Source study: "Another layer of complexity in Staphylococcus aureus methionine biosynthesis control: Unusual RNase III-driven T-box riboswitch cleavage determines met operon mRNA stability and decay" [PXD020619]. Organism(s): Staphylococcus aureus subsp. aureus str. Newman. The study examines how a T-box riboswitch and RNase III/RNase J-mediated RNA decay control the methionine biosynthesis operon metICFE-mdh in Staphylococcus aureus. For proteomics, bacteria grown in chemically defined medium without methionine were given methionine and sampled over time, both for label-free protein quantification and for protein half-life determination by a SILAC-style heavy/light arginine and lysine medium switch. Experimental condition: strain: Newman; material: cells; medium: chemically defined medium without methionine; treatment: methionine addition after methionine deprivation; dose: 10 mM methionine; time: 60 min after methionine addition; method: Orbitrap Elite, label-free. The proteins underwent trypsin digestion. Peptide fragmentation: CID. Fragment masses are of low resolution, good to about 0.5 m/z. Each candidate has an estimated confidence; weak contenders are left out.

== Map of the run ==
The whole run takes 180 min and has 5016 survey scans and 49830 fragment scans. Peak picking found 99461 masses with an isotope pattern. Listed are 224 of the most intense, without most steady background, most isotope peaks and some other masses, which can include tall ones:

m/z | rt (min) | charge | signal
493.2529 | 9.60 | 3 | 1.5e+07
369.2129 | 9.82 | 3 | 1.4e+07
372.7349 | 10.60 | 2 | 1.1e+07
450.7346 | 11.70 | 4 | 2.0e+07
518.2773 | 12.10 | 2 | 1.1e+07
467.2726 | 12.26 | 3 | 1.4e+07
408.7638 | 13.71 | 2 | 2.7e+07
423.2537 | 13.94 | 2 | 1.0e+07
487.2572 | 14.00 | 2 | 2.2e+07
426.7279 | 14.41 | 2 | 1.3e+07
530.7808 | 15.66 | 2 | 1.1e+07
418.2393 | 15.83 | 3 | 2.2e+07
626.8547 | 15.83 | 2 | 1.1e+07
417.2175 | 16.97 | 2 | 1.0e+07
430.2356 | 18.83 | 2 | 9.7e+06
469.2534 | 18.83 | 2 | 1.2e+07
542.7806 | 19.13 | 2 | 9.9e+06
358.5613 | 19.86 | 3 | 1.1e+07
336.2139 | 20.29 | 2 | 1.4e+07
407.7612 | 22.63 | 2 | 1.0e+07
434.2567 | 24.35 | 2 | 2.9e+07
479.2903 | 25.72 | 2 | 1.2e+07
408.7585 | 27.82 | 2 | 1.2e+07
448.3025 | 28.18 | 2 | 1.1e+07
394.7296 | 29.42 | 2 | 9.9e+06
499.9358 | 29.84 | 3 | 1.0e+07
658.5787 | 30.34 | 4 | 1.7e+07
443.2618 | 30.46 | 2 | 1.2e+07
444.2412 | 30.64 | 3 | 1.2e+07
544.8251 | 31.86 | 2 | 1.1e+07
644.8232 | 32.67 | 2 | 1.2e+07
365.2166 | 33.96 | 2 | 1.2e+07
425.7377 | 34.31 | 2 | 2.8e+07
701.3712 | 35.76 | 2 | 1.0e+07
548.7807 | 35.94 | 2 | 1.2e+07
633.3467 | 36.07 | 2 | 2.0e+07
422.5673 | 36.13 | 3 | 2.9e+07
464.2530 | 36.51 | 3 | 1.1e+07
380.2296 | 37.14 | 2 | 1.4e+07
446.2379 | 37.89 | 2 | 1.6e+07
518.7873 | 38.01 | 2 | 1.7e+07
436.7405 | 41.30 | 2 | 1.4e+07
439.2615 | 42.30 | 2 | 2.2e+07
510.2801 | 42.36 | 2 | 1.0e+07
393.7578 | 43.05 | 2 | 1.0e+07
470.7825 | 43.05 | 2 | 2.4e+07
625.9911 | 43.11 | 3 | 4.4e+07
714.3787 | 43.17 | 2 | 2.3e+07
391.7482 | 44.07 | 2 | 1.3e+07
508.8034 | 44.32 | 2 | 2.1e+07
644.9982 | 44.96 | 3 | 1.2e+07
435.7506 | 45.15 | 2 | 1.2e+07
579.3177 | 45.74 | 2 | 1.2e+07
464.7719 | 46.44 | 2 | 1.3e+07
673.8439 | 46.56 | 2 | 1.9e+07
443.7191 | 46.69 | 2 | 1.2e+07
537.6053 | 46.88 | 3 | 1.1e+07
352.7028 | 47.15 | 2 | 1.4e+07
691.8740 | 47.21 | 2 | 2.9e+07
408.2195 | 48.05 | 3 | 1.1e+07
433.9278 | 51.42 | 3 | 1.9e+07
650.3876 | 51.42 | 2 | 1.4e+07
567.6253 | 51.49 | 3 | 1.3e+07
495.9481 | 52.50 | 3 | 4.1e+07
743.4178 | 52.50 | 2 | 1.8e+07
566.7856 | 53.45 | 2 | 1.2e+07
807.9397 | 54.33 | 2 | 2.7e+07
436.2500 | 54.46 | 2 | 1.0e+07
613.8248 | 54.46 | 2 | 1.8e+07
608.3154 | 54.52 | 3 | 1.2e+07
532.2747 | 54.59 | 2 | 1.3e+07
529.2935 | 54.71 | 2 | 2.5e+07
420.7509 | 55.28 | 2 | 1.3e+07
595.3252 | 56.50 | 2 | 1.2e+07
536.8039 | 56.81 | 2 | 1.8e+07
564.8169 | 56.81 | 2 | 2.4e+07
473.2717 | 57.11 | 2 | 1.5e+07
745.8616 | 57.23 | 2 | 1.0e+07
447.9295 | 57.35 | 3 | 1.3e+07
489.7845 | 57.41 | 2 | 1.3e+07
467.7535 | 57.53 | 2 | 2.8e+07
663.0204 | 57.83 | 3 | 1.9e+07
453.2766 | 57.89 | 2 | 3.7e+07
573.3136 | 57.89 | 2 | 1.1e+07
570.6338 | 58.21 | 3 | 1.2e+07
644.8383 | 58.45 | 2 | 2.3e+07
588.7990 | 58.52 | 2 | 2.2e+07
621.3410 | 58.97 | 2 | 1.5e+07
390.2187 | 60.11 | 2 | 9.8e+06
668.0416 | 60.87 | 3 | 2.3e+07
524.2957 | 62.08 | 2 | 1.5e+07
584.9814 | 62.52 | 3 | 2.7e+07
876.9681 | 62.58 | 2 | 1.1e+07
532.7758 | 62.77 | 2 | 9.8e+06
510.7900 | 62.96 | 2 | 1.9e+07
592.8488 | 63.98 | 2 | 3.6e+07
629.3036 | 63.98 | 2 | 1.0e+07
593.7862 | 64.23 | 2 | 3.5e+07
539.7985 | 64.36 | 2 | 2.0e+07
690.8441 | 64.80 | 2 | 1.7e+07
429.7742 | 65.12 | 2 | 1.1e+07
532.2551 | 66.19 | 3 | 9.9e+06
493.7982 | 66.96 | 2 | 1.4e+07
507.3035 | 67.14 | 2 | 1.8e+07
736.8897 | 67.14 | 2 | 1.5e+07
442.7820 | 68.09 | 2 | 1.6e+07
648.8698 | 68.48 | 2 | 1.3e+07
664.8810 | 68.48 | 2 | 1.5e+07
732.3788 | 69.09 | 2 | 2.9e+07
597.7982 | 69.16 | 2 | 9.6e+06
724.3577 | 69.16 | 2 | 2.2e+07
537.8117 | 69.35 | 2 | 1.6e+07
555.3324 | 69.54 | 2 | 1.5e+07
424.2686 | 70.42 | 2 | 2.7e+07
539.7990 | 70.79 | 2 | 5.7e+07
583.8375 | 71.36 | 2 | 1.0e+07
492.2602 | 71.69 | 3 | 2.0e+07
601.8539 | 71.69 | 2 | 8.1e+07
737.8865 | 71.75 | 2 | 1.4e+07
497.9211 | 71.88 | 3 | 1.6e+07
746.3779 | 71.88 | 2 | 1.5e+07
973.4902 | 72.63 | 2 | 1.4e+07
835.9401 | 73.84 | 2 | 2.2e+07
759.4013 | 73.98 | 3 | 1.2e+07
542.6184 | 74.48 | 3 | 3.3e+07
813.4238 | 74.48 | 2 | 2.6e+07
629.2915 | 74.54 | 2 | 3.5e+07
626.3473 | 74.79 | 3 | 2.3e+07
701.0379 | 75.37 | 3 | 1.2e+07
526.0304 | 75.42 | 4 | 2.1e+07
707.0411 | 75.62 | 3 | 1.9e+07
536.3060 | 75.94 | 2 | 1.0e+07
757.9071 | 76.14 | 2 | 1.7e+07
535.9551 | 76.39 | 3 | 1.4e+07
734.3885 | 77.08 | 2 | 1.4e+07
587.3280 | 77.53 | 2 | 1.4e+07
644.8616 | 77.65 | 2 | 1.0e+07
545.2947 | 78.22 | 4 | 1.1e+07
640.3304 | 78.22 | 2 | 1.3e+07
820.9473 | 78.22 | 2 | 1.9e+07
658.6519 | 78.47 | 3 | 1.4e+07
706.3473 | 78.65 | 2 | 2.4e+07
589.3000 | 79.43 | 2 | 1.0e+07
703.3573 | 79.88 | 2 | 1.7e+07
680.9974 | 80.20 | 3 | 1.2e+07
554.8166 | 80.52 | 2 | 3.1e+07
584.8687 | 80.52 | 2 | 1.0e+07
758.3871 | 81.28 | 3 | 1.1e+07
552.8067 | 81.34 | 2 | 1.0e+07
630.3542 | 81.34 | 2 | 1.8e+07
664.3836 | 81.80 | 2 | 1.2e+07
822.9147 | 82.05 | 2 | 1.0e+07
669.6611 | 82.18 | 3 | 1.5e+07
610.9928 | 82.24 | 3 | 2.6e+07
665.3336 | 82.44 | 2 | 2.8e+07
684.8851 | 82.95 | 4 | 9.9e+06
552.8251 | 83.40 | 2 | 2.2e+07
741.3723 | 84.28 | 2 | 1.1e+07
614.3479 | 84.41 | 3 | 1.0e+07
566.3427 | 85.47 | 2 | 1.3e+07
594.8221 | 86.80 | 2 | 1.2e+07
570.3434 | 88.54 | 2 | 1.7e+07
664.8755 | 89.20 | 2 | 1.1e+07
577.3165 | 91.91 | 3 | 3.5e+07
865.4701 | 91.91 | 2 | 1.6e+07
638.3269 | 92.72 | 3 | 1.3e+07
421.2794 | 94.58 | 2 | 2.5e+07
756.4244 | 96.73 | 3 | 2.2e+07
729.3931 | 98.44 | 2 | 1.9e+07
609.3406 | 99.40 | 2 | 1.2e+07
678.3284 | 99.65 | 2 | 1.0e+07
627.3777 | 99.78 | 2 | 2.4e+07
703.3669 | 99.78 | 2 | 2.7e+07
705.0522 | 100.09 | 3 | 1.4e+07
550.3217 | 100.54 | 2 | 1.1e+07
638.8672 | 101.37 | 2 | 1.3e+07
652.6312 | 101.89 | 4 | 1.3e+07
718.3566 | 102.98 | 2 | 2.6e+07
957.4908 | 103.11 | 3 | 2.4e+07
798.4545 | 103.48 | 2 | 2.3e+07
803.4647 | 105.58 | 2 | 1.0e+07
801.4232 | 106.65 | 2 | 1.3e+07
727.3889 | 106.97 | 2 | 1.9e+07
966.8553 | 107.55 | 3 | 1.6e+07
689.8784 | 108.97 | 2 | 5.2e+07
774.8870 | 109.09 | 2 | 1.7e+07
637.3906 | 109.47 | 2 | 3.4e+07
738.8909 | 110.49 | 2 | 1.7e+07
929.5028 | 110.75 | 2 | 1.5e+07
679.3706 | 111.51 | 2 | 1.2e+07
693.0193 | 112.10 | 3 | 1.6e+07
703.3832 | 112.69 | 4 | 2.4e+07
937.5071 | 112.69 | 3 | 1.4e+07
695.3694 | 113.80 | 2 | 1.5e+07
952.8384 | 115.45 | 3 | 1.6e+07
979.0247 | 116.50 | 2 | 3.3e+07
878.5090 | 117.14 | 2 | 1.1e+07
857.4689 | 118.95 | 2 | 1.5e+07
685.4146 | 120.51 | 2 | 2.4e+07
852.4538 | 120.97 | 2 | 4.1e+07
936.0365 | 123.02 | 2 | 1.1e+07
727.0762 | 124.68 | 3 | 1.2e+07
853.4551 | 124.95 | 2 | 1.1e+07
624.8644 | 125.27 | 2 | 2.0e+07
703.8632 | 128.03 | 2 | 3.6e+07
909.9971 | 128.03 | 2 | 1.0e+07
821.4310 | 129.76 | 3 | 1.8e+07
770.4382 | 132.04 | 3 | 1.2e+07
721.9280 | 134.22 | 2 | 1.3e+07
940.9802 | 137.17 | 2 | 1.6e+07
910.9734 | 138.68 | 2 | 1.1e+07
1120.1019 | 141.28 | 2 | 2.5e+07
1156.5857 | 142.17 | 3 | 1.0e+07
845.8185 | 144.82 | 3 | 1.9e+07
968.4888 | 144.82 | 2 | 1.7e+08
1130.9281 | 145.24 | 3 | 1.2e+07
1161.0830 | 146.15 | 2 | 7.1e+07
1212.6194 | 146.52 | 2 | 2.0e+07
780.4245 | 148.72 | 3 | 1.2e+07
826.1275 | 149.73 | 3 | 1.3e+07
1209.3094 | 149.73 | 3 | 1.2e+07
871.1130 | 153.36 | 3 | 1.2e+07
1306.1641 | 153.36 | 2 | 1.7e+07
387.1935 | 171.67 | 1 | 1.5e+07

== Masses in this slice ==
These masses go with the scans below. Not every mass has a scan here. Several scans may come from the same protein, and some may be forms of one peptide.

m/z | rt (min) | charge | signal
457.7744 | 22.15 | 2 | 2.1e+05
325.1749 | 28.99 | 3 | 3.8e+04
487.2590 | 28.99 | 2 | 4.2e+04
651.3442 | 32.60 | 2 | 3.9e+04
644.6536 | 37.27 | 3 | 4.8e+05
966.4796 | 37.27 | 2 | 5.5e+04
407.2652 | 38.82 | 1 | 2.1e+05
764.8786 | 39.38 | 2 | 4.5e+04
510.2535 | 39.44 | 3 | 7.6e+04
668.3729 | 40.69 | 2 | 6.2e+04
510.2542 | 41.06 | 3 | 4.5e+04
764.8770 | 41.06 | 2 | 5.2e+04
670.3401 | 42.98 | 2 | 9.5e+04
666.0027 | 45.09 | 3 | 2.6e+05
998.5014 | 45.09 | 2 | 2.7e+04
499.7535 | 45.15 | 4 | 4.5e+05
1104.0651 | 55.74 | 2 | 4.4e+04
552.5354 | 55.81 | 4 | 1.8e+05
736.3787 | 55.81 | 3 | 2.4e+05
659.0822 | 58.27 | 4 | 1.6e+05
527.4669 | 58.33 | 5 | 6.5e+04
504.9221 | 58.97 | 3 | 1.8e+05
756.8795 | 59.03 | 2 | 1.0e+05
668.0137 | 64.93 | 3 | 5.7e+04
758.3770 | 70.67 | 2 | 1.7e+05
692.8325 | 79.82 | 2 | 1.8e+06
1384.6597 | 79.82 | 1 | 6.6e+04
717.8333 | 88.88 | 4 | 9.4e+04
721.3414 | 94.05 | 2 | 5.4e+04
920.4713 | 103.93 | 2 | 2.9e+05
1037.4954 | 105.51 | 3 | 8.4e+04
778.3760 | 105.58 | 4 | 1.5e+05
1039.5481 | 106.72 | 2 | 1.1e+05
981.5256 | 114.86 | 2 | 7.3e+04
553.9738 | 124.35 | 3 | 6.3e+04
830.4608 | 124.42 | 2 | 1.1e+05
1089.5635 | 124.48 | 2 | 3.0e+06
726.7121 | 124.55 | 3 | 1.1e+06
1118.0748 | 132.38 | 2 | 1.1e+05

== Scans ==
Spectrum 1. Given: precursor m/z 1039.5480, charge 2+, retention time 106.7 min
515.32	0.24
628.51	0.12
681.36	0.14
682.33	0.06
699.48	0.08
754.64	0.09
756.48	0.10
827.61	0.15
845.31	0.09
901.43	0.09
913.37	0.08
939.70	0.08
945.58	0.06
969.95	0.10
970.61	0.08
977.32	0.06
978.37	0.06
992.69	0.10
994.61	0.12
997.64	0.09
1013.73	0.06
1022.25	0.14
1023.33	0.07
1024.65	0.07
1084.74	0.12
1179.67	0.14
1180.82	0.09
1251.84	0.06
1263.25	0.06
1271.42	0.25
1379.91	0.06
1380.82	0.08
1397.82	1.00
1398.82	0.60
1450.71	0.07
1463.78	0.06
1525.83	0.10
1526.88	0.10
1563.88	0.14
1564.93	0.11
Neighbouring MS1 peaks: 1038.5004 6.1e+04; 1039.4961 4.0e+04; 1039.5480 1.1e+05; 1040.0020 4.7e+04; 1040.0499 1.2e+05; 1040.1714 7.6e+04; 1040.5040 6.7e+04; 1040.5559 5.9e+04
Top candidate: YLLYQPTDSGLAQIGPVSR
Posterior probability: 0.99
Ion assignments:
y5 515.32
y6 628.51
y7 756.48
y8 827.61
y10 997.64
y11 1084.74
y14 1397.82
y14 2+ 699.48
y15 1525.83
y16 2+ 845.31
y17 2+ 901.43
b5 681.36
b8 994.61
b11 1251.84
b13 1450.71
b14 1563.88
y14-H2O 1379.91
y14-NH3 1380.82
y15-H2O 2+ 754.64
b5 isotope 682.33
y14 isotope 1398.82
y15 isotope 1526.88
b14 isotope 1564.93

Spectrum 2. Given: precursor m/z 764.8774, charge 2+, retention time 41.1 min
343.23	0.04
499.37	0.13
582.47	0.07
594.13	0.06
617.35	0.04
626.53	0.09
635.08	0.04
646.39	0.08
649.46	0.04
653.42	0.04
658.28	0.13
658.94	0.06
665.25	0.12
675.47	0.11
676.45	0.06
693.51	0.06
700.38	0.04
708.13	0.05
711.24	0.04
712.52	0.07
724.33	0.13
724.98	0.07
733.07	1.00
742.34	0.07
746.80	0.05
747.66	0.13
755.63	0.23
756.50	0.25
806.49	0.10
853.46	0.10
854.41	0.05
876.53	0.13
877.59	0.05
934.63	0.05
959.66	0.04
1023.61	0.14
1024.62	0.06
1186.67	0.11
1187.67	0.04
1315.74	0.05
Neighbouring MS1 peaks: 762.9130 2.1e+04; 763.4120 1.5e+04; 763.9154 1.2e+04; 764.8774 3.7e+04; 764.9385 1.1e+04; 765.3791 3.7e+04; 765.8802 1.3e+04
Top candidate: NVEYFTEM[Oxidation]PVRK
Posterior probability: 0.99
Ion assignments:
y4 499.37
y5 646.39
y7 876.53
y8 1023.61
y9 1186.67
y10 1315.74
y10 2+ 658.28
y11 2+ 708.13
b3 343.23
b5 653.42
y10-H2O 2+ 649.46
y7 isotope 877.59
y8 isotope 1024.62
y9 isotope 1187.67

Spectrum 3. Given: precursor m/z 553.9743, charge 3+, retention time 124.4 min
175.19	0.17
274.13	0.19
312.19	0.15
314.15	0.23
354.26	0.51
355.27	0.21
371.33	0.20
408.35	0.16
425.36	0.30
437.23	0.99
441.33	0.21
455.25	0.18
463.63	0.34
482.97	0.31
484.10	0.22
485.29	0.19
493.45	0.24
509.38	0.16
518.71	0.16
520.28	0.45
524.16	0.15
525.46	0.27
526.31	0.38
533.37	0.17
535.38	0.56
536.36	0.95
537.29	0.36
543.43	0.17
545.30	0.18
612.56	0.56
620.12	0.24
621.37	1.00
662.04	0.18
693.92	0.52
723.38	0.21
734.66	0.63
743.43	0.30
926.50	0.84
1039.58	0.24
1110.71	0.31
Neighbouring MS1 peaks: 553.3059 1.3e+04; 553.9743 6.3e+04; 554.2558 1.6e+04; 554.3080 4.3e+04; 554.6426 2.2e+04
Top candidate: AGNAALEEVALALYVR
Posterior probability: 0.90
Ion assignments:
y1 175.19
y2 274.13
y3 437.23
y5 621.37
b4 314.15
b10 926.50
b10 2+ 463.63
b11 1039.58
b11 2+ 520.28
b12 1110.71
b13 2+ 612.56
b14 2+ 693.92
b15 2+ 743.43
y4-NH3 533.37
b15-H2O 2+ or y6 734.66

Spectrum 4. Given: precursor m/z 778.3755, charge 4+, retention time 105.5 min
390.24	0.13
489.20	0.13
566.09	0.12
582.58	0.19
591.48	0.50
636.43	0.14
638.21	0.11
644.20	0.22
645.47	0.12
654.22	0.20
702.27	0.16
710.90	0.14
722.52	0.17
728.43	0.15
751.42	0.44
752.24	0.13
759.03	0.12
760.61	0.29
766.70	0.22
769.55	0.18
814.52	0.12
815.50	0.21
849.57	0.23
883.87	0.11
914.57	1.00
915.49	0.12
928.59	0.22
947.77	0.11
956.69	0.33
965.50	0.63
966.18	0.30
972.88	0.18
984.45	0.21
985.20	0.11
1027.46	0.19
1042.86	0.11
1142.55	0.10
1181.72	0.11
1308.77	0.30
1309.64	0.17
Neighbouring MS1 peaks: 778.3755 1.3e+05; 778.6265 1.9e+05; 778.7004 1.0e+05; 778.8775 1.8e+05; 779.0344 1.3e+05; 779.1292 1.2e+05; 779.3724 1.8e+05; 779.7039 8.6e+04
Top candidate: SSHIQIFDTTLRDGEQTPGVNFTFDER
Posterior probability: 0.90
Ion assignments:
y6 814.52
y8 1027.46
y10 1181.72
y10 2+ 591.48
b17 2+ 965.50
b17 3+ 644.20
b19 2+ 1042.86
b23 3+ 849.57
b17-H2O 2+ 956.69
b10 2+ or y4 566.09
y7 or b8 928.59

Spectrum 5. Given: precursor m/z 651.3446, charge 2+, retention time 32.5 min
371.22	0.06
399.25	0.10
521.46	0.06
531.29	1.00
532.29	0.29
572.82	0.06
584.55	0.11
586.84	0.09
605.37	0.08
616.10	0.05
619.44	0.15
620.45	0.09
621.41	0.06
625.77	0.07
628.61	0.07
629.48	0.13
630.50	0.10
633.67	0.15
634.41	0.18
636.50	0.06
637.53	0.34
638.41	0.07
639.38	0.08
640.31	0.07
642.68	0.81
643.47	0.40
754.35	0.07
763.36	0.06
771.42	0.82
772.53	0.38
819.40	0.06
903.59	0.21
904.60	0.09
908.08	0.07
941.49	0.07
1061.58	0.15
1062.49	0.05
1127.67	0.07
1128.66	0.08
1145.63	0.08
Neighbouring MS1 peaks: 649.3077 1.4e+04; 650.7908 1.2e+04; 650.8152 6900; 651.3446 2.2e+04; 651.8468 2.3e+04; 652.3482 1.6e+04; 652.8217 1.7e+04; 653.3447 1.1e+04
Top candidate: RIEGTVN[Deamidated]GIGER
Posterior probability: 0.85
Close rivals: anything else (0.15)
Ion assignments:
y5 531.29
y9 903.59
y11 1145.63
b3 399.25
b7 771.42
b9 941.49
y11-NH3 1128.66
b6-NH3 639.38
b7-NH3 754.35
a3 371.22
parent-H2O 2+ 642.68
y5 isotope 532.29
b7 isotope 772.53
y9 isotope 904.60

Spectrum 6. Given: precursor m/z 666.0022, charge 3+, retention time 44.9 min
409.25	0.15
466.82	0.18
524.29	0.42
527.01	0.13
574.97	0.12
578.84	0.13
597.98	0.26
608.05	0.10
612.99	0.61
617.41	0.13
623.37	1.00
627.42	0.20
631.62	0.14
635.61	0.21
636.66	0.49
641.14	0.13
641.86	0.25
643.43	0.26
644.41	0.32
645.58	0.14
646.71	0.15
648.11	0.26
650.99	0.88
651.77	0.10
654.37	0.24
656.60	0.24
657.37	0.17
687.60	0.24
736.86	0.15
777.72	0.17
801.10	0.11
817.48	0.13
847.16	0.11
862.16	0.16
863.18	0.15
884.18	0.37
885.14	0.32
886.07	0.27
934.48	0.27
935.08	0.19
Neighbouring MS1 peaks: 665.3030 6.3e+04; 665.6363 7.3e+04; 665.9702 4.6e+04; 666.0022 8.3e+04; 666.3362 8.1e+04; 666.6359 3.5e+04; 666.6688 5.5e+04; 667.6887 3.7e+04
Top candidate: KPGLYKDFDDGHVYVSR
Posterior probability: 0.99
Ion assignments:
y5 623.37
y7 817.48
y7 2+ 409.25
y10 2+ 597.98
y13 2+ 801.10
y16 2+ 934.48
b13 2+ 736.86
y4 or y9 2+ 524.29
b12 2+ or b6 687.60

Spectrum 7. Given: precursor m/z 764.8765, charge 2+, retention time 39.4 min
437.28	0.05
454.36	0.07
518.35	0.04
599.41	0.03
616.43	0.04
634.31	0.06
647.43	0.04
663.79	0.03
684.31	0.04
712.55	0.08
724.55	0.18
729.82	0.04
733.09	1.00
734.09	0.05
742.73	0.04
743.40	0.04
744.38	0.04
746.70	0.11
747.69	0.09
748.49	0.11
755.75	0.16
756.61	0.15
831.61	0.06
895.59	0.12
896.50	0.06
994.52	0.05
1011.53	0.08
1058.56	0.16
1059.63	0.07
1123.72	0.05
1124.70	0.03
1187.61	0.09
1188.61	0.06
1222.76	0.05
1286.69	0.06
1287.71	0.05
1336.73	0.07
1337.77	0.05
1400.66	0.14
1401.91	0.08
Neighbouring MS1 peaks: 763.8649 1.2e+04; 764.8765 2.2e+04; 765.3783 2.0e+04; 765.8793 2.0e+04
Top candidate: KNVEYFTEM[Oxidation]PVR
Posterior probability: 0.99
Ion assignments:
y4 518.35
y5 647.43
y6 748.49
y7 895.59
y8 1058.56
y9 1187.61
y10 1286.69
y11 1400.66
b5 634.31
b8 1011.53
b4-NH3 454.36
b5-H2O 616.43
b8-NH3 994.52
b11-H2O 1336.73
parent-H2O 2+ 755.75
y7 isotope 896.50
y8 isotope 1059.63
y9 isotope 1188.61
y10 isotope 1287.71

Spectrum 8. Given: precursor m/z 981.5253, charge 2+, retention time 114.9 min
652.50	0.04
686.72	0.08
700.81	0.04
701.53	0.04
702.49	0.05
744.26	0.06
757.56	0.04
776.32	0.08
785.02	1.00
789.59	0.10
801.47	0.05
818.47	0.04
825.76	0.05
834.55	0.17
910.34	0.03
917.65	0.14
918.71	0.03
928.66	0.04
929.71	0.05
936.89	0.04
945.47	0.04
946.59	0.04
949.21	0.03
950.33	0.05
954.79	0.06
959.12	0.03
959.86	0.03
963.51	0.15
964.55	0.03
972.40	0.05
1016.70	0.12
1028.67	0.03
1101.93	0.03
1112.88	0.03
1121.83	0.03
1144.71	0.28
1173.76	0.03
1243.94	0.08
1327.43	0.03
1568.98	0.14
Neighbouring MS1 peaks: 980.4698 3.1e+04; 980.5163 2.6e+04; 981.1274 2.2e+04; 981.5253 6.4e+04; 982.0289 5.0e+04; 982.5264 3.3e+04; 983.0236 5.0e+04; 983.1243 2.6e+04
Top candidate: FFVPNNVQVQSLTEAIR
Posterior probability: 0.99
Ion assignments:
y7 789.59
y8 917.65
y9 1016.70
y10 1144.71
y11 1243.94
y14 1568.98
y14 2+ 785.02
y15 2+ 834.55
b7 818.47
b8 946.59
b10 1173.76
y14-H2O 2+ 776.32
b6-H2O 701.53
b7-NH3 801.47
b8-H2O 928.66
b8-NH3 929.71
b9-NH3 1028.67
y8 isotope 918.71

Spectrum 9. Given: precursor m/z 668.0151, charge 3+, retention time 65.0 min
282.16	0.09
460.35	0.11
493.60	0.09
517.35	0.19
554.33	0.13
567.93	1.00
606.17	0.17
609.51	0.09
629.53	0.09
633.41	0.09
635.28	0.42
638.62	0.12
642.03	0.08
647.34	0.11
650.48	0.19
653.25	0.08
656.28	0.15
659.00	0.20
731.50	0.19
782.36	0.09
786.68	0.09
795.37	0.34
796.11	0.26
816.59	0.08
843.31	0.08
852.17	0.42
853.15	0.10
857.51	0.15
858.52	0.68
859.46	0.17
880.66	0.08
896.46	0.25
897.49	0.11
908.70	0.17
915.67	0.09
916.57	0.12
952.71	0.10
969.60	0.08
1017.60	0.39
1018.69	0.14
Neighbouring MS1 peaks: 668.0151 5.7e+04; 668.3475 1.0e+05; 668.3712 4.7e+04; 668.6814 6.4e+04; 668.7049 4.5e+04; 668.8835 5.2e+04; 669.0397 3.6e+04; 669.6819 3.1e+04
Top candidate: VSILKDEIAHNDLSYER
Posterior probability: 0.99
Ion assignments:
y4 554.33
y6 782.36
y7 896.46
y8 2+ 517.35
y10 2+ 609.51
y12 2+ 731.50
y13 2+ 795.37
y14 2+ 852.17
y15 2+ 908.70
y15 3+ 606.17
y16 3+ 635.28
b6 656.28
b9 969.60
b3-H2O 282.16
y7 isotope 897.49

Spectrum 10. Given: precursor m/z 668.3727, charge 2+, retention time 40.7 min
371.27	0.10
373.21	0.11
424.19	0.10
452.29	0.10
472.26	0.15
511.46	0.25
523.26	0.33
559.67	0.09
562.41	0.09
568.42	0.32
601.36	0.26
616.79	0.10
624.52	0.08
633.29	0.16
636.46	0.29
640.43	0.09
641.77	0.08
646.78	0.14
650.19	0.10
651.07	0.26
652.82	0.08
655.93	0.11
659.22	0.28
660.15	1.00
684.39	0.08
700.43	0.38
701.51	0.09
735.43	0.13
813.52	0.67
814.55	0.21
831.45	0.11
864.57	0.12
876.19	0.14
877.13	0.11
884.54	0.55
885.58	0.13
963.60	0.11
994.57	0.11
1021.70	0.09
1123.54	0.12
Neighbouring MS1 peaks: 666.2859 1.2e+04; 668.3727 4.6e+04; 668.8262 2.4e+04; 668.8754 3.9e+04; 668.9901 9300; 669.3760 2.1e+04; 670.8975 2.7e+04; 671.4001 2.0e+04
Top candidate: SLNHAIVEVTPR
Posterior probability: 0.99
Ion assignments:
y3 373.21
y4 472.26
y5 601.36
y6 700.43
y7 813.52
y8 884.54
y9 1021.70
y9 2+ 511.46
y10 2+ 568.42
b4 452.29
b5 523.26
b6 636.46
b7 735.43
b8 864.57
b9 963.60
y6 isotope 701.51
y7 isotope 814.55
y8 isotope 885.58

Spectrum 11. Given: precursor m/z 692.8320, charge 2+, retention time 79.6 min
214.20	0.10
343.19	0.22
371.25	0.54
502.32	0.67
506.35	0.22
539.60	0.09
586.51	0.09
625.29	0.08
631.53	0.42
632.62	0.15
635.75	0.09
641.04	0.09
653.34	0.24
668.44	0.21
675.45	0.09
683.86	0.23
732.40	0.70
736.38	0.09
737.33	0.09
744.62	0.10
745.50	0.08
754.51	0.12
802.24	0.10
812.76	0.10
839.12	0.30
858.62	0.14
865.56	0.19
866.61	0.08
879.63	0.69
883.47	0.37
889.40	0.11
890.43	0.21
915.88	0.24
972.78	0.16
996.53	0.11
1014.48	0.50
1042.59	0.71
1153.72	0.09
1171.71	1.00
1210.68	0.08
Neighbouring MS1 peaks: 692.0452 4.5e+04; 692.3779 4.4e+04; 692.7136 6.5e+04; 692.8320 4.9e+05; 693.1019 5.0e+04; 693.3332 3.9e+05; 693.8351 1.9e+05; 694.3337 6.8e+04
Relative to scan 2, this peptide measures about 144.09 Da lighter. The peaks in common include scan 2's b3 and b5. Moved by the same mass: scan 2's y5 to 502.32 (y4 here), y7 to 732.40 (y6 here), y8 to 879.63 (y7 here), y9 to 1042.59 (y8 here), y10 to 1171.71 (y9 here).
Top candidate: NVEYFTEMPVR
Posterior probability: 0.99
Ion assignments:
y3 371.25
y4 502.32
y5 631.53
y6 732.40
y7 879.63
y8 1042.59
y9 1171.71
y9 2+ 586.51
b2 214.20
b3 343.19
b4 506.35
b5 653.34
b6 754.51
b7 883.47
b8 1014.48
b10 1210.68
b6-H2O 736.38
b7-H2O 865.56
b8-H2O 996.53
parent-H2O 2+ 683.86
y5 isotope 632.62
b7-H2O isotope 866.61

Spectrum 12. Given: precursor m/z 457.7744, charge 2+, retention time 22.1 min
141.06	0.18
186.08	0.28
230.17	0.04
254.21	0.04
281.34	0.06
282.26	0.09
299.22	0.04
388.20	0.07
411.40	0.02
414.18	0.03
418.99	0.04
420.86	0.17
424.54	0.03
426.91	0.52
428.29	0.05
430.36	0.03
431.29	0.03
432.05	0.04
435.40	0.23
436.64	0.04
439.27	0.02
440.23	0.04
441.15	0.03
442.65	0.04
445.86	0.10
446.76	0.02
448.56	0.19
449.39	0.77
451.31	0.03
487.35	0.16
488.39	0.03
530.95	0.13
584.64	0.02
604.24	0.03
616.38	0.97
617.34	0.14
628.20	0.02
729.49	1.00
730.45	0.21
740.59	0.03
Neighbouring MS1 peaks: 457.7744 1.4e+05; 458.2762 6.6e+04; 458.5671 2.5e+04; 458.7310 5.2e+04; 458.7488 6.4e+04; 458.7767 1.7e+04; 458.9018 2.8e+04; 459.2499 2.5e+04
Top candidate: [Carbamidomethyl]-KLEVNVR
Posterior probability: 0.50
Close rivals: K[Carbamidomethyl]LEVNVR (0.40)
Ion assignments (best match):
y3 388.20
y4 487.35
y5 616.38
y6 729.49
b1 186.08
b2 299.22
b3 428.29
b6 740.59
b2-H2O 281.34
b2-NH3 282.26
b3-NH3 411.40
parent-H2O 2+ 448.56
y4 isotope 488.39
y5 isotope 617.34
y6 isotope 730.45

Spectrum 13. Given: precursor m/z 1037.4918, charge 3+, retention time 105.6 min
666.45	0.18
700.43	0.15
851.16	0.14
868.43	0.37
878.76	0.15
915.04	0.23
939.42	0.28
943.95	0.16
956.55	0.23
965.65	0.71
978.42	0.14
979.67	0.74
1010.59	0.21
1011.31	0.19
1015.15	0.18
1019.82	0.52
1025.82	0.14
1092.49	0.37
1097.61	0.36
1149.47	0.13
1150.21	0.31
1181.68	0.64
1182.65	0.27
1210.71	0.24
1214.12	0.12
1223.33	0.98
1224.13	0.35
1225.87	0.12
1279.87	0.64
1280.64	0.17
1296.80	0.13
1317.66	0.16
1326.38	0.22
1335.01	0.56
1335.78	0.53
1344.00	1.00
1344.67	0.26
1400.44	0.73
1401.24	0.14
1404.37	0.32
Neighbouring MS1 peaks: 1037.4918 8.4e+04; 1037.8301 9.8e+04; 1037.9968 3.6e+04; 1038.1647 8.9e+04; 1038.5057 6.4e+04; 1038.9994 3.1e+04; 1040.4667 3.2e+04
Top candidate: SSHIQIFDTTLRDGEQTPGVNFTFDER
Posterior probability: 0.90
Ion assignments:
y10 1181.68
y21 2+ 1223.33
y22 2+ 1279.87
y23 2+ 1344.00
y24 2+ 1400.44
b6 666.45
b12 2+ 700.43
b15 2+ 851.16
b16 2+ 915.04
b17 2+ 965.65
b25 2+ 1404.37
b17-H2O 2+ 956.55
y25 3+ or b26 3+ 979.67
y19 2+ or b20 2+ 1092.49
y20 2+ or b21 2+ 1149.47
y10 isotope 1182.65

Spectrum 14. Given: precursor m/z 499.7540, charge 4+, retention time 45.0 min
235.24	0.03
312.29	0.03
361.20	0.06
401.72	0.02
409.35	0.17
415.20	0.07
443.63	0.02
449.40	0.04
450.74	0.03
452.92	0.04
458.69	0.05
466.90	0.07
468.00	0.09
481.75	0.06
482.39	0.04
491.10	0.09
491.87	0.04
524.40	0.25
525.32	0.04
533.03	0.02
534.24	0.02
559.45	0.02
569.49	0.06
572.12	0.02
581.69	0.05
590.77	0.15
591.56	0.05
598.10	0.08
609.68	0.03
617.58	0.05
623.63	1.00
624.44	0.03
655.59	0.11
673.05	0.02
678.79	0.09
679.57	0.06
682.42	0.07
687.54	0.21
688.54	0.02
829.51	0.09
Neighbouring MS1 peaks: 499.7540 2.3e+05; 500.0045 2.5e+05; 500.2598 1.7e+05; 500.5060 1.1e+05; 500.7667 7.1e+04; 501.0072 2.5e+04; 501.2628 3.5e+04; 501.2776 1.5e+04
Top candidate: KPGLYKDFDDGHVYVSR
Posterior probability: 0.99
Ion assignments:
y3 361.20
y7 2+ 409.35
y10 2+ 598.10
y11 2+ 655.59
b5 559.45
b9 2+ 533.03
b10 2+ 590.77
y4 or y9 2+ 524.40
y5 or y16 3+ 623.63
b12-H2O 2+ or b12-NH3 2+ 678.79
b6 or b12 2+ 687.54

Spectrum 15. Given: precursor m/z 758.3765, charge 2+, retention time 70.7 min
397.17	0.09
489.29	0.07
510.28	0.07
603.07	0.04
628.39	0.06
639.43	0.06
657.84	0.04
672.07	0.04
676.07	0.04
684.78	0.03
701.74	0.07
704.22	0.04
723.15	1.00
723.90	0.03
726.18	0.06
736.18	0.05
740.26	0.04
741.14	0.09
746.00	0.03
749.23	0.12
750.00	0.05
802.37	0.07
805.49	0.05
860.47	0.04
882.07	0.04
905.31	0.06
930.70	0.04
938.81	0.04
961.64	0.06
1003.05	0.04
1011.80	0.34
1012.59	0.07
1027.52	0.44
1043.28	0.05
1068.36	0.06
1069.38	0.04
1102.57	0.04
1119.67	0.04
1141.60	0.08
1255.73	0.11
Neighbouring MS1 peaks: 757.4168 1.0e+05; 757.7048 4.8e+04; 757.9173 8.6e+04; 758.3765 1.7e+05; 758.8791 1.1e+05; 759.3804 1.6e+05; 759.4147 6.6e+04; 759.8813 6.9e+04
Top candidate: LFNNPQYEIYSK
Posterior probability: 0.99
Ion assignments:
y3 397.17
y4 510.28
y5 639.43
y6 802.37
y8 1027.52
y9 1141.60
y10 1255.73
y10 2+ 628.39
b4 489.29
b9 1119.67
b7-NH3 860.47
b9-NH3 1102.57
parent-H2O 2+ 749.23

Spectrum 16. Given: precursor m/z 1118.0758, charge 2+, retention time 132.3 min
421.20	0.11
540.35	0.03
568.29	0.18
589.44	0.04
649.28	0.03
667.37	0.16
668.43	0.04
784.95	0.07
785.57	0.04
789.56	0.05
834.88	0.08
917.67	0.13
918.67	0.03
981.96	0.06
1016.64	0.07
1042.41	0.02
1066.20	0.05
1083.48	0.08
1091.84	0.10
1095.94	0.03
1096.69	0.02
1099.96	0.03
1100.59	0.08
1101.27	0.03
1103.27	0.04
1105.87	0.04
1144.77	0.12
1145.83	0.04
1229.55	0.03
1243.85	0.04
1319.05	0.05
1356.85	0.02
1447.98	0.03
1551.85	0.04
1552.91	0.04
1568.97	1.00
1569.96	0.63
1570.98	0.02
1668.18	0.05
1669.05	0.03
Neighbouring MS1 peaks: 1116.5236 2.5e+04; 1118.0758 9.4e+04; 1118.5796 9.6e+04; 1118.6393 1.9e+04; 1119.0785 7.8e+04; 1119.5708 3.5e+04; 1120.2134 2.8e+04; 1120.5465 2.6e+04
Compared with scan 8, this peptide measures about 273.10 Da heavier. Shared peaks include that scan's y7, y8, y9, y10, y11, y14, y14 2+ and y15 2+. Moved by the same mass: scan 8's b7 to 1091.84 (b9 here).
Top candidate: [Carbamidomethyl]-TDFFVPNNVQVQSLTEAIR
Posterior probability: 0.70
Close rivals: anything else (0.30)
Ion assignments:
y5 589.44
y7 789.56
y8 917.67
y9 1016.64
y10 1144.77
y11 1243.85
y14 1568.97
y14 2+ 784.95
y15 1668.18
y15 2+ 834.88
y17 2+ 981.96
b3 421.20
b4 568.29
b5 667.37
b9 1091.84
y14-NH3 1551.85
b5-H2O 649.28
a4 540.35
b5 isotope 668.43
y8 isotope 918.67
y10 isotope 1145.83
y14-NH3 isotope 1552.91
y14 isotope 1569.96
y15 isotope 1669.05

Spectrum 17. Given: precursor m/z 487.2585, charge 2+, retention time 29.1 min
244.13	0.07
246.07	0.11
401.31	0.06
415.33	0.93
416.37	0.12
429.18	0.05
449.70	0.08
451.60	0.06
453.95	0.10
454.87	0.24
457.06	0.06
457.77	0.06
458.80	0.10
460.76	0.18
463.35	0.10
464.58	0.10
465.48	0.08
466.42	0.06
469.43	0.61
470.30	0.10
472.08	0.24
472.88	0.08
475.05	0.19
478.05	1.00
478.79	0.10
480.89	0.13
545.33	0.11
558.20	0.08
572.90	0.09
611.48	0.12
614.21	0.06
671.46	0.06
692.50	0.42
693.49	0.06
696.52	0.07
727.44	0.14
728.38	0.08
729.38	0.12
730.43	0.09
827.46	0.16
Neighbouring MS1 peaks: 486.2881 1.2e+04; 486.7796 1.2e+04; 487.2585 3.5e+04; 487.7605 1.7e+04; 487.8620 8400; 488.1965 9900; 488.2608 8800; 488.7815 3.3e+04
Top candidate: GSHFELGVK
Posterior probability: 0.99
Ion assignments:
y4 416.37
y5 545.33
y6 692.50
y7 2+ 415.33
y8 2+ 458.80
b4 429.18
b5 558.20
b6 671.46
b7 728.38
b8 827.46
a4 401.31
parent-H2O 2+ 478.05
y6 isotope 693.49

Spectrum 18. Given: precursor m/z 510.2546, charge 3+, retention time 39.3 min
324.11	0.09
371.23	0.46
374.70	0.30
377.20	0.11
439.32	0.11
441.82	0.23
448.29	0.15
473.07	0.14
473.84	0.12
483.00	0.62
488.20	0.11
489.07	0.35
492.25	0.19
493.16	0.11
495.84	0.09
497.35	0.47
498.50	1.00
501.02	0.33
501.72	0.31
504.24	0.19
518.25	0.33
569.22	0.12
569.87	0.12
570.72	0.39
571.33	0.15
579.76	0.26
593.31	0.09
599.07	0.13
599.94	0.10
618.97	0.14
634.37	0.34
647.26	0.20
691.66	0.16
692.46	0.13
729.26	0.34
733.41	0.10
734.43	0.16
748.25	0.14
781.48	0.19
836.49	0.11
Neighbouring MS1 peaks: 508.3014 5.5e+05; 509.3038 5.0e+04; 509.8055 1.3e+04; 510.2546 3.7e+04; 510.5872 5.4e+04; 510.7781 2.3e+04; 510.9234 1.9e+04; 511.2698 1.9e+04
Same neutral mass as scan 7, at another charge and at about the same time. Shared peaks include scan 7's b5, y4, y5 and y6.
Top candidate: KNVEYFTEM[Oxidation]PVR
Posterior probability: 0.90
Ion assignments:
y3 371.23
y4 518.25
y5 647.26
y6 748.25
y6 2+ 374.70
y7 2+ 448.29
b5 634.37
b6 781.48
b7 2+ 441.82
b9 2+ 579.76
b8-H2O 2+ 497.35
b3-H2O or y5 2+ 324.11
parent-H2O 3+ 504.24

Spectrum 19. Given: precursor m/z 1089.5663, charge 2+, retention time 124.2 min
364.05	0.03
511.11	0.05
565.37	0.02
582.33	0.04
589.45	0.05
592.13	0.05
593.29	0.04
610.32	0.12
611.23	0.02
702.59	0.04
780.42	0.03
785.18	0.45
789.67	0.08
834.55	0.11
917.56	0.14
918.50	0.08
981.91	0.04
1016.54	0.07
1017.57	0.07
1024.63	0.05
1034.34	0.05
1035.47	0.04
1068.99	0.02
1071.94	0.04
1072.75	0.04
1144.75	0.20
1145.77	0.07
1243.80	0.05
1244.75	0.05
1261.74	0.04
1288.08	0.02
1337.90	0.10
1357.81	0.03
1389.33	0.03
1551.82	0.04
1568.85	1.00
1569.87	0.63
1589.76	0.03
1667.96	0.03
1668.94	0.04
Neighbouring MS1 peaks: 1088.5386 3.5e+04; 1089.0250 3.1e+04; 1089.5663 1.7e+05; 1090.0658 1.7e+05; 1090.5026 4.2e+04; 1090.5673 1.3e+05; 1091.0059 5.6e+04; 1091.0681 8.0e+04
Relative to scan 8, this peptide measures about 216.08 Da heavier. Shared peaks include that scan's y7, y10, y14, y14 2+ and y15 2+.
Top candidate: TDFFVPNNVQVQSLTEAIR
Posterior probability: 0.99
Ion assignments:
y5 589.45
y6 702.59
y7 789.67
y10 1144.75
y12 1357.81
y14 1568.85
y14 2+ 785.18
y15 1667.96
y15 2+ 834.55
y17 2+ 981.91
b3 364.05
b4 511.11
b5 610.32
b11 1261.74
b14 1589.76
y14-NH3 1551.82
b11-NH3 1244.75
a5 582.33
y8 or b8-H2O 917.56
b5 isotope 611.23
y10 isotope 1145.77
y14 isotope 1569.87
y15 isotope 1668.94

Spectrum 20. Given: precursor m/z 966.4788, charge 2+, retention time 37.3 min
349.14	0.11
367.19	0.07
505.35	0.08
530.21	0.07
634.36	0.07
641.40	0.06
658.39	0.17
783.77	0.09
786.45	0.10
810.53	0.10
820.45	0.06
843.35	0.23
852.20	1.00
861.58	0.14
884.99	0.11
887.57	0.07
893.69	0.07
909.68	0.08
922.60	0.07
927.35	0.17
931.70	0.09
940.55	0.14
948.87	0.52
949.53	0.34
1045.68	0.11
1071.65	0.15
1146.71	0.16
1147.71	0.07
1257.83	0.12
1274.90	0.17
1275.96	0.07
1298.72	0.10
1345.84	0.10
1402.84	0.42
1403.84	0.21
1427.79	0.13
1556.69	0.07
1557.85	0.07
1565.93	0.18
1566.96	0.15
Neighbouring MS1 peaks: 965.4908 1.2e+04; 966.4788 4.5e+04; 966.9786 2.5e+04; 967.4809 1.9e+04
Top candidate: NDHYGAQTALNLEETKK
Posterior probability: 0.99
Ion assignments:
y4 505.35
y5 634.36
y7 861.58
y9 1045.68
y10 1146.71
y11 1274.90
y12 1345.84
y13 1402.84
y14 1565.93
y14 2+ 783.77
y15 2+ 852.20
y16 2+ 909.68
b3 367.19
b4 530.21
b6 658.39
b7 786.45
b8 887.57
b10 1071.65
b12 1298.72
b13 1427.79
b14 1556.69
b16 2+ 893.69
y11-NH3 1257.83
b3-H2O 349.14
b6-NH3 641.40
b9-H2O 940.55
b15-H2O 2+ 820.45
y10 isotope 1147.71
y11 isotope 1275.96
y13 isotope 1403.84
b14 isotope 1557.85
y14 isotope 1566.96

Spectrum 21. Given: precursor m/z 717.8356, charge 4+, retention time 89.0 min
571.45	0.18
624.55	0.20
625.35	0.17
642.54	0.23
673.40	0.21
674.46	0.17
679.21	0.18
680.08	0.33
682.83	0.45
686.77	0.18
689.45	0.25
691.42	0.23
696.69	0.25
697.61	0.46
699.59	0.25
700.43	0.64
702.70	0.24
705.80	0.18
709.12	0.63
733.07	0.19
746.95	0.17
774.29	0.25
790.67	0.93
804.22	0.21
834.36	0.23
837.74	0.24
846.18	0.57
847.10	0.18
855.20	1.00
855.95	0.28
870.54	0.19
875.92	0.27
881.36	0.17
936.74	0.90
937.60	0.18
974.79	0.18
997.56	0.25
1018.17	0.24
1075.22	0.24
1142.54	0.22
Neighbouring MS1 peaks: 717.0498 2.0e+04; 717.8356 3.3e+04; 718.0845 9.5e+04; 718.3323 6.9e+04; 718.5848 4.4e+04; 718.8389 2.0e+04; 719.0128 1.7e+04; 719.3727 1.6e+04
Top candidate: DKDTFLNYYESVDKDNFTNQHFK
Posterior probability: 0.99
Ion assignments:
y5 673.40
y6 774.29
y11 2+ 697.61
y12 2+ 746.95
y13 2+ 790.67
y14 2+ 855.20
y15 2+ 936.74
y16 2+ 1018.17
y16 3+ 679.21
y17 2+ 1075.22
y21 3+ 875.92
b7 834.36
b8 997.56
b16 2+ 974.79
b9-H2O 1142.54

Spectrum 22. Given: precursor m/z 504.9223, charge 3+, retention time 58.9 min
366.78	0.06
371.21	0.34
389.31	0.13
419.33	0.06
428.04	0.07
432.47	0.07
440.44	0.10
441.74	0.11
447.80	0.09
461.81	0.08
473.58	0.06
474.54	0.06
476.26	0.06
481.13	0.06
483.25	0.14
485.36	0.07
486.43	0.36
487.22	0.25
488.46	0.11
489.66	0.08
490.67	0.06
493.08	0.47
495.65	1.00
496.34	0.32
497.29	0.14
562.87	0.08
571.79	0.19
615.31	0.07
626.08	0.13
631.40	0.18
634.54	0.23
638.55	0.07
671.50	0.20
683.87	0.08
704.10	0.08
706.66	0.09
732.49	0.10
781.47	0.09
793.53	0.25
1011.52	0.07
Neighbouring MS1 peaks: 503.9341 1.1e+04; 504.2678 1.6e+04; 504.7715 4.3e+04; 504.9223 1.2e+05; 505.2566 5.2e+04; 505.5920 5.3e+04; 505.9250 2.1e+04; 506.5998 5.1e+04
Relative to scan 7, this peptide measures about 15.99 Da lighter. Recurring here: scan 7's b5 and b8. Shifted by that mass: scan 7's y5 to 631.40, y6 to 732.49.
Top candidate: KNVEYFTEMPVR
Posterior probability: 0.90
Ion assignments:
y3 371.21
y5 631.40
y6 732.49
y6 2+ 366.78
y7 2+ 440.44
b5 634.54
b6 781.47
b7 2+ 441.74
b8 1011.52
b9 2+ 571.79
y4-NH3 485.36
y11-H2O 2+ 683.87
b9-H2O 2+ 562.87

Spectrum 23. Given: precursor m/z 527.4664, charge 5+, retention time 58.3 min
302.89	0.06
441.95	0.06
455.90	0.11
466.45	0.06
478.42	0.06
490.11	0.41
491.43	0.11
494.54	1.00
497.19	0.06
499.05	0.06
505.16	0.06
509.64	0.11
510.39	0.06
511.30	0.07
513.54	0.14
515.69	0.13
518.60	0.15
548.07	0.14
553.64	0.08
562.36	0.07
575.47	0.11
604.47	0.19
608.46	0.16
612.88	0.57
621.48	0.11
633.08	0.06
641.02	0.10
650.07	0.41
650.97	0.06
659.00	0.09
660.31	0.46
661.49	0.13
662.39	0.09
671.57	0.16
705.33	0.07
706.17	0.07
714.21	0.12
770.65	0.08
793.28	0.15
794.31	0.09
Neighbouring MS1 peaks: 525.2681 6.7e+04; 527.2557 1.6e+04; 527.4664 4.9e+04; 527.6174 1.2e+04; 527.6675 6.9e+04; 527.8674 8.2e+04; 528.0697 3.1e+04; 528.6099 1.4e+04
Top candidate: SVSDRDIHAIIQGSEHEHQALYK
Posterior probability: 0.90
Ion assignments:
y4 494.54
y8 2+ 513.54
y11 2+ 650.07
y13 2+ 770.65
y15 3+ 575.47
b6 660.31
b8 2+ 455.90
b9 2+ 491.43
b10 2+ 548.07
b11 2+ 604.47
b18 3+ 671.57
y10 2+ or y16 3+ 621.48
y12 2+ or b19 3+ 714.21
b6 isotope 661.49

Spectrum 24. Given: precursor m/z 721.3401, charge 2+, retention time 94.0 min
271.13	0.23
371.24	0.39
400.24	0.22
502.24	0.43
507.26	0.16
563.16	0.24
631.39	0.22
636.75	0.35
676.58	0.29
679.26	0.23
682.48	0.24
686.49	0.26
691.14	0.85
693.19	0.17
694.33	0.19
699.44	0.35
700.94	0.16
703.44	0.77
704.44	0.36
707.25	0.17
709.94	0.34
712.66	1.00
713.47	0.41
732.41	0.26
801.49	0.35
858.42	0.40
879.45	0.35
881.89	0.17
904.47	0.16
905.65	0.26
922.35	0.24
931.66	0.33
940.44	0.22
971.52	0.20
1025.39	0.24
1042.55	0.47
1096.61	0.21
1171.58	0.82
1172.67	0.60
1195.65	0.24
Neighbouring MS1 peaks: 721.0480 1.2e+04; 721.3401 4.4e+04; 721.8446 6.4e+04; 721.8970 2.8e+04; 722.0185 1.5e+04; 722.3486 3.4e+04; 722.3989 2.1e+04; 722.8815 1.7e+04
Against scan 11, the neutral mass is about 57.02 Da heavier. Shared peaks include that scan's y3, y4, y5, y6, y7, y8 and y9. Moved by the same mass: scan 11's b2 to 271.13, b3 to 400.24, b4 to 563.16, b7 to 940.44.
Top candidate: [Carbamidomethyl]-NVEYFTEMPVR
Posterior probability: 0.65
Close rivals: anything else (0.35)
Ion assignments:
y3 371.24
y4 502.24
y5 631.39
y6 732.41
y7 879.45
y8 1042.55
y9 1171.58
b2 271.13
b3 400.24
b4 563.16
b7 940.44
y8-NH3 1025.39
b7-H2O 922.35
parent-H2O 2+ 712.66
y9 isotope 1172.67

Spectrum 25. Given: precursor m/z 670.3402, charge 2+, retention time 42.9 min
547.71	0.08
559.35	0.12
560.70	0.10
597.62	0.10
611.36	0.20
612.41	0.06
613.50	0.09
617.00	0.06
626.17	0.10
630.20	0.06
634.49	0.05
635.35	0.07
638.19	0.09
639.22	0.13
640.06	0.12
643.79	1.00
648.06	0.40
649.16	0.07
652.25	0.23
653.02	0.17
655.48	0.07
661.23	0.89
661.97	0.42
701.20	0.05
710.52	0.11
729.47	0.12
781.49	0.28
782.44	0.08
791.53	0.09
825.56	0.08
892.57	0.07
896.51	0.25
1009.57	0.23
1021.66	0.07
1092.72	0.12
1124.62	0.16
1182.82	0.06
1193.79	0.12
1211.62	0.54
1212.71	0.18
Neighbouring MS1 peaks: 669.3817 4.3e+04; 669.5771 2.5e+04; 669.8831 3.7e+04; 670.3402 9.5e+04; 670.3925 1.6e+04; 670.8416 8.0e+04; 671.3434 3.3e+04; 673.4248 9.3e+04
Top candidate: KSDIDAVYEATK
Posterior probability: 0.99
Ion assignments:
y5 611.36
y6 710.52
y7 781.49
y8 896.51
y9 1009.57
y10 1124.62
y11 1211.62
b5 559.35
b7 729.47
b8 892.57
b9 1021.66
b10 1092.72
parent-H2O 2+ 661.23
y7 isotope 782.44
y11 isotope 1212.71

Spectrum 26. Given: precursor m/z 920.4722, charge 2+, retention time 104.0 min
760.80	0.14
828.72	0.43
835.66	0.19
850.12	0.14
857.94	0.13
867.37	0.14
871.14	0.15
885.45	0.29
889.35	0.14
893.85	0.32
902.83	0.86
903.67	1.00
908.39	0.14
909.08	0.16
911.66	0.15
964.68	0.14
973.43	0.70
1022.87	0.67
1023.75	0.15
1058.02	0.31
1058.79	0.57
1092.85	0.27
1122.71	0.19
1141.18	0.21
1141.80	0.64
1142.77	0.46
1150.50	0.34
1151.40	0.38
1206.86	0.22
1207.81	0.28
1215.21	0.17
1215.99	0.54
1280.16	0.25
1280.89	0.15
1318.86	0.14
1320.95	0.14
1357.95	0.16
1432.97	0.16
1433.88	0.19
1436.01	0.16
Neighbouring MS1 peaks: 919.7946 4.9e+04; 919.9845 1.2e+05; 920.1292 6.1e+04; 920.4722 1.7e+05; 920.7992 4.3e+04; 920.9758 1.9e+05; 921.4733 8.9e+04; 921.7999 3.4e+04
Top candidate: ALGYDIDKEAQ[Deamidated]IDLFK
Posterior probability: 0.90
Ion assignments:
y7 835.66
y8 964.68
y9 1092.85
y10 1207.81
y11 1320.95
y12 1436.01
y14 2+ 828.72
b12 1318.86
b13 1433.88
parent-H2O 2+ 911.66

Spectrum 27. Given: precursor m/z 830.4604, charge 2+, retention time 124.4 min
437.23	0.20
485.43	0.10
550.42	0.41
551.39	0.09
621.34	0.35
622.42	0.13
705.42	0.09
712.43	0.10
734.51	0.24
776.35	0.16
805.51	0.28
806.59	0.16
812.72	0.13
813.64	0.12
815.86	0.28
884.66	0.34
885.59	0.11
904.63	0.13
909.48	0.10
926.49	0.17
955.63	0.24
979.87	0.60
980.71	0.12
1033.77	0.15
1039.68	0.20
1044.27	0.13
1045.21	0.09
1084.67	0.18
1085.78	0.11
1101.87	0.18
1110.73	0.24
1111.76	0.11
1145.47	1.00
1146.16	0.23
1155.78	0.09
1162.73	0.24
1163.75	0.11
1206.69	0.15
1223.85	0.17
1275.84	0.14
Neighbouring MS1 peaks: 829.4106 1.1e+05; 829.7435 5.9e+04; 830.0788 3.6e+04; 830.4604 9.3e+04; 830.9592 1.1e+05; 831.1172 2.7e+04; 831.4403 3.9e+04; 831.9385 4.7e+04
Same neutral mass as scan 3, in a different charge state and at about the same time. The peaks in common include scan 3's b10, b11, b12, y3 and y5.
Top candidate: AGNAALEEVALALYVR
Posterior probability: 0.99
Ion assignments:
y3 437.23
y4 550.42
y5 621.34
y6 734.51
y7 805.51
y8 904.63
y9 1033.77
y10 1162.73
y11 1275.84
b10 926.49
b11 1039.68
b12 1110.73
b13 1223.85
b10-NH3 909.48
b13-NH3 1206.69
y4 isotope 551.39
y5 isotope 622.42
y7 isotope 806.59
b12 isotope 1111.76
y10 isotope 1163.75

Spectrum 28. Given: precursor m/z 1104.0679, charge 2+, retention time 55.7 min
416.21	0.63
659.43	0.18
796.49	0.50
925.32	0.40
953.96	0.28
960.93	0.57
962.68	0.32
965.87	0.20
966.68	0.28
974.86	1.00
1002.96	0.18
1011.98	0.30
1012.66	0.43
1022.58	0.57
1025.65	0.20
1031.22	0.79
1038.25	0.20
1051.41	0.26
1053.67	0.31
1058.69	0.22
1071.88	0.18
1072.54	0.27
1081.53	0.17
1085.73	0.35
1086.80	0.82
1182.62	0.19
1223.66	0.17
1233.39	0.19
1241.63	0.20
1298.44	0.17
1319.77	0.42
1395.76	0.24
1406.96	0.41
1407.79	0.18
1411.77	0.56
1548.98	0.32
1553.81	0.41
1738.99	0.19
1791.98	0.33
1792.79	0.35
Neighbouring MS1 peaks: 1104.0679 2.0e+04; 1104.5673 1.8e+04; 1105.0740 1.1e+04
Top candidate: AIVGQNAFSHESGIHQDGVLK
Posterior probability: 0.99
Ion assignments:
y4 416.21
y6 659.43
y7 796.49
y9 966.68
y10 1053.67
y11 1182.62
y12 1319.77
y13 1406.96
y14 1553.81
y16 1738.99
y18 2+ 962.68
y19 2+ 1011.98
b10 1025.65
b12 1241.63
b14 1411.77
b15 1548.98
b17 1791.98
b19 2+ 974.86
b20 2+ 1031.22
b12-H2O 1223.66
b18 2+ or y17-H2O 2+ 925.32
y13 isotope 1407.79
b17 isotope 1792.79

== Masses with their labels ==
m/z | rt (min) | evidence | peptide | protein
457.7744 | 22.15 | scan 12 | [Carbamidomethyl]-KLEVNVR (site uncertain) | Alkaline shock response membrane anchor protein AmaP (A0A0H3K9V4)
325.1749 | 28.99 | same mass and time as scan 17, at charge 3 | GSHFELGVK | Choloylglycine hydrolase:Peptidase C45, acyl-coenzyme A:6-aminopenicillanic acid acyl-transferase (A0A0H3K9G0)
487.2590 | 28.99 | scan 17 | GSHFELGVK | Choloylglycine hydrolase:Peptidase C45, acyl-coenzyme A:6-aminopenicillanic acid acyl-transferase (A0A0H3K9G0)
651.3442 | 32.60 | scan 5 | RIEGTVN[Deamidated]GIGER | leuA
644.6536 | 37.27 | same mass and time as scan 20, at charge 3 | NDHYGAQTALNLEETKK | leuA
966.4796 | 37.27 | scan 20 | NDHYGAQTALNLEETKK | leuA
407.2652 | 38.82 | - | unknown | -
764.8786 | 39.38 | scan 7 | KNVEYFTEM[Oxidation]PVR | Alkaline shock response membrane anchor protein AmaP (A0A0H3K9V4)
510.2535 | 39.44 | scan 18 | KNVEYFTEM[Oxidation]PVR | Alkaline shock response membrane anchor protein AmaP (A0A0H3K9V4)
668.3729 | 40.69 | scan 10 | SLNHAIVEVTPR | Choloylglycine hydrolase:Peptidase C45, acyl-coenzyme A:6-aminopenicillanic acid acyl-transferase (A0A0H3K9G0)
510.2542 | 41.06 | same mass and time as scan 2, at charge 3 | NVEYFTEM[Oxidation]PVRK | Alkaline shock response membrane anchor protein AmaP (A0A0H3K9V4)
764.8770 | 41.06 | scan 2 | NVEYFTEM[Oxidation]PVRK | Alkaline shock response membrane anchor protein AmaP (A0A0H3K9V4)
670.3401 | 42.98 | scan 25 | KSDIDAVYEATK | leuA
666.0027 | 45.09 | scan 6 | KPGLYKDFDDGHVYVSR | Alkaline shock response membrane anchor protein AmaP (A0A0H3K9V4)
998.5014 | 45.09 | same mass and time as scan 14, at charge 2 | KPGLYKDFDDGHVYVSR | Alkaline shock response membrane anchor protein AmaP (A0A0H3K9V4)
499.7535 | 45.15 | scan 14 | KPGLYKDFDDGHVYVSR | Alkaline shock response membrane anchor protein AmaP (A0A0H3K9V4)
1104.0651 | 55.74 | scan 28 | AIVGQNAFSHESGIHQDGVLK | leuA
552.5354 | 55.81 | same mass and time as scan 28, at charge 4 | AIVGQNAFSHESGIHQDGVLK | leuA
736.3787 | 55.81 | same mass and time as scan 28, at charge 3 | AIVGQNAFSHESGIHQDGVLK | leuA
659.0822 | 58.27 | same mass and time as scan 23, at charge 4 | SVSDRDIHAIIQGSEHEHQALYK | leuA
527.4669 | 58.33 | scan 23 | SVSDRDIHAIIQGSEHEHQALYK | leuA
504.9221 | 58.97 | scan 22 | KNVEYFTEMPVR | Alkaline shock response membrane anchor protein AmaP (A0A0H3K9V4)
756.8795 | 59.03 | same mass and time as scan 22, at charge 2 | KNVEYFTEMPVR | Alkaline shock response membrane anchor protein AmaP (A0A0H3K9V4)
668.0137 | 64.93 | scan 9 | VSILKDEIAHNDLSYER | dnaG
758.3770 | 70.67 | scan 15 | LFNNPQYEIYSK | Choloylglycine hydrolase:Peptidase C45, acyl-coenzyme A:6-aminopenicillanic acid acyl-transferase (A0A0H3K9G0)
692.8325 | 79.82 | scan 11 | NVEYFTEMPVR | Alkaline shock response membrane anchor protein AmaP (A0A0H3K9V4)
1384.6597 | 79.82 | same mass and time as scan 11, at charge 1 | NVEYFTEMPVR | Alkaline shock response membrane anchor protein AmaP (A0A0H3K9V4)
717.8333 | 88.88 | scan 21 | DKDTFLNYYESVDKDNFTNQHFK | dnaG
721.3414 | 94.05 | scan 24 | [Carbamidomethyl]-NVEYFTEMPVR (uncertain) | Alkaline shock response membrane anchor protein AmaP (A0A0H3K9V4), if the peptide is right
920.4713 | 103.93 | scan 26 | ALGYDIDKEAQ[Deamidated]IDLFK | leuA
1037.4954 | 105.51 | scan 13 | SSHIQIFDTTLRDGEQTPGVNFTFDER | leuA
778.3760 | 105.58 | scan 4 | SSHIQIFDTTLRDGEQTPGVNFTFDER | leuA
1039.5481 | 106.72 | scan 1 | YLLYQPTDSGLAQIGPVSR | Choloylglycine hydrolase:Peptidase C45, acyl-coenzyme A:6-aminopenicillanic acid acyl-transferase (A0A0H3K9G0)
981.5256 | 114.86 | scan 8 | FFVPNNVQVQSLTEAIR | Alkaline shock response membrane anchor protein AmaP (A0A0H3K9V4)
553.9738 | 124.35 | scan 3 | AGNAALEEVALALYVR | leuA
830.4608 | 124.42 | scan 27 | AGNAALEEVALALYVR | leuA
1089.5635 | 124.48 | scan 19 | TDFFVPNNVQVQSLTEAIR | Alkaline shock response membrane anchor protein AmaP (A0A0H3K9V4)
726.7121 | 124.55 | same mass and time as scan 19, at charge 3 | TDFFVPNNVQVQSLTEAIR | Alkaline shock response membrane anchor protein AmaP (A0A0H3K9V4)
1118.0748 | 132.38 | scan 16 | [Carbamidomethyl]-TDFFVPNNVQVQSLTEAIR (uncertain) | Alkaline shock response membrane anchor protein AmaP (A0A0H3K9V4), if the peptide is right

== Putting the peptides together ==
- Scans 1, 10, 15 and 17: 4 peptides of Choloylglycine hydrolase:Peptidase C45, acyl-coenzyme A:6-aminopenicillanic acid acyl-transferase (NWMN_1862, A0A0H3K9G0). These scans cover residues 13-21, 123-141, 210-221 and 272-283 of its 346 residues.
- Scans 2, 6, 7, 8, 11, 12, 14, 18, 19 and 22: 7 peptides of Alkaline shock response membrane anchor protein AmaP (NWMN_2088, A0A0H3K9V4). These scans cover residues 76-92, 131-149 and 154-172 of its 182 residues. Scans 16 and 24 may belong here too.
- Scans 3, 4, 5, 13, 20, 23, 25, 26, 27 and 28: 8 peptides of 2-isopropylmalate synthase (leuA, A6QIQ3). These scans cover residues 2-28, 78-89, 224-268, 286-306, 343-358 and 369-391 of its 509 residues.
- Scans 9 and 21: 2 peptides of DNA primase (dnaG, O05338). These scans cover residues 372-388 and 483-505 of its 605 residues.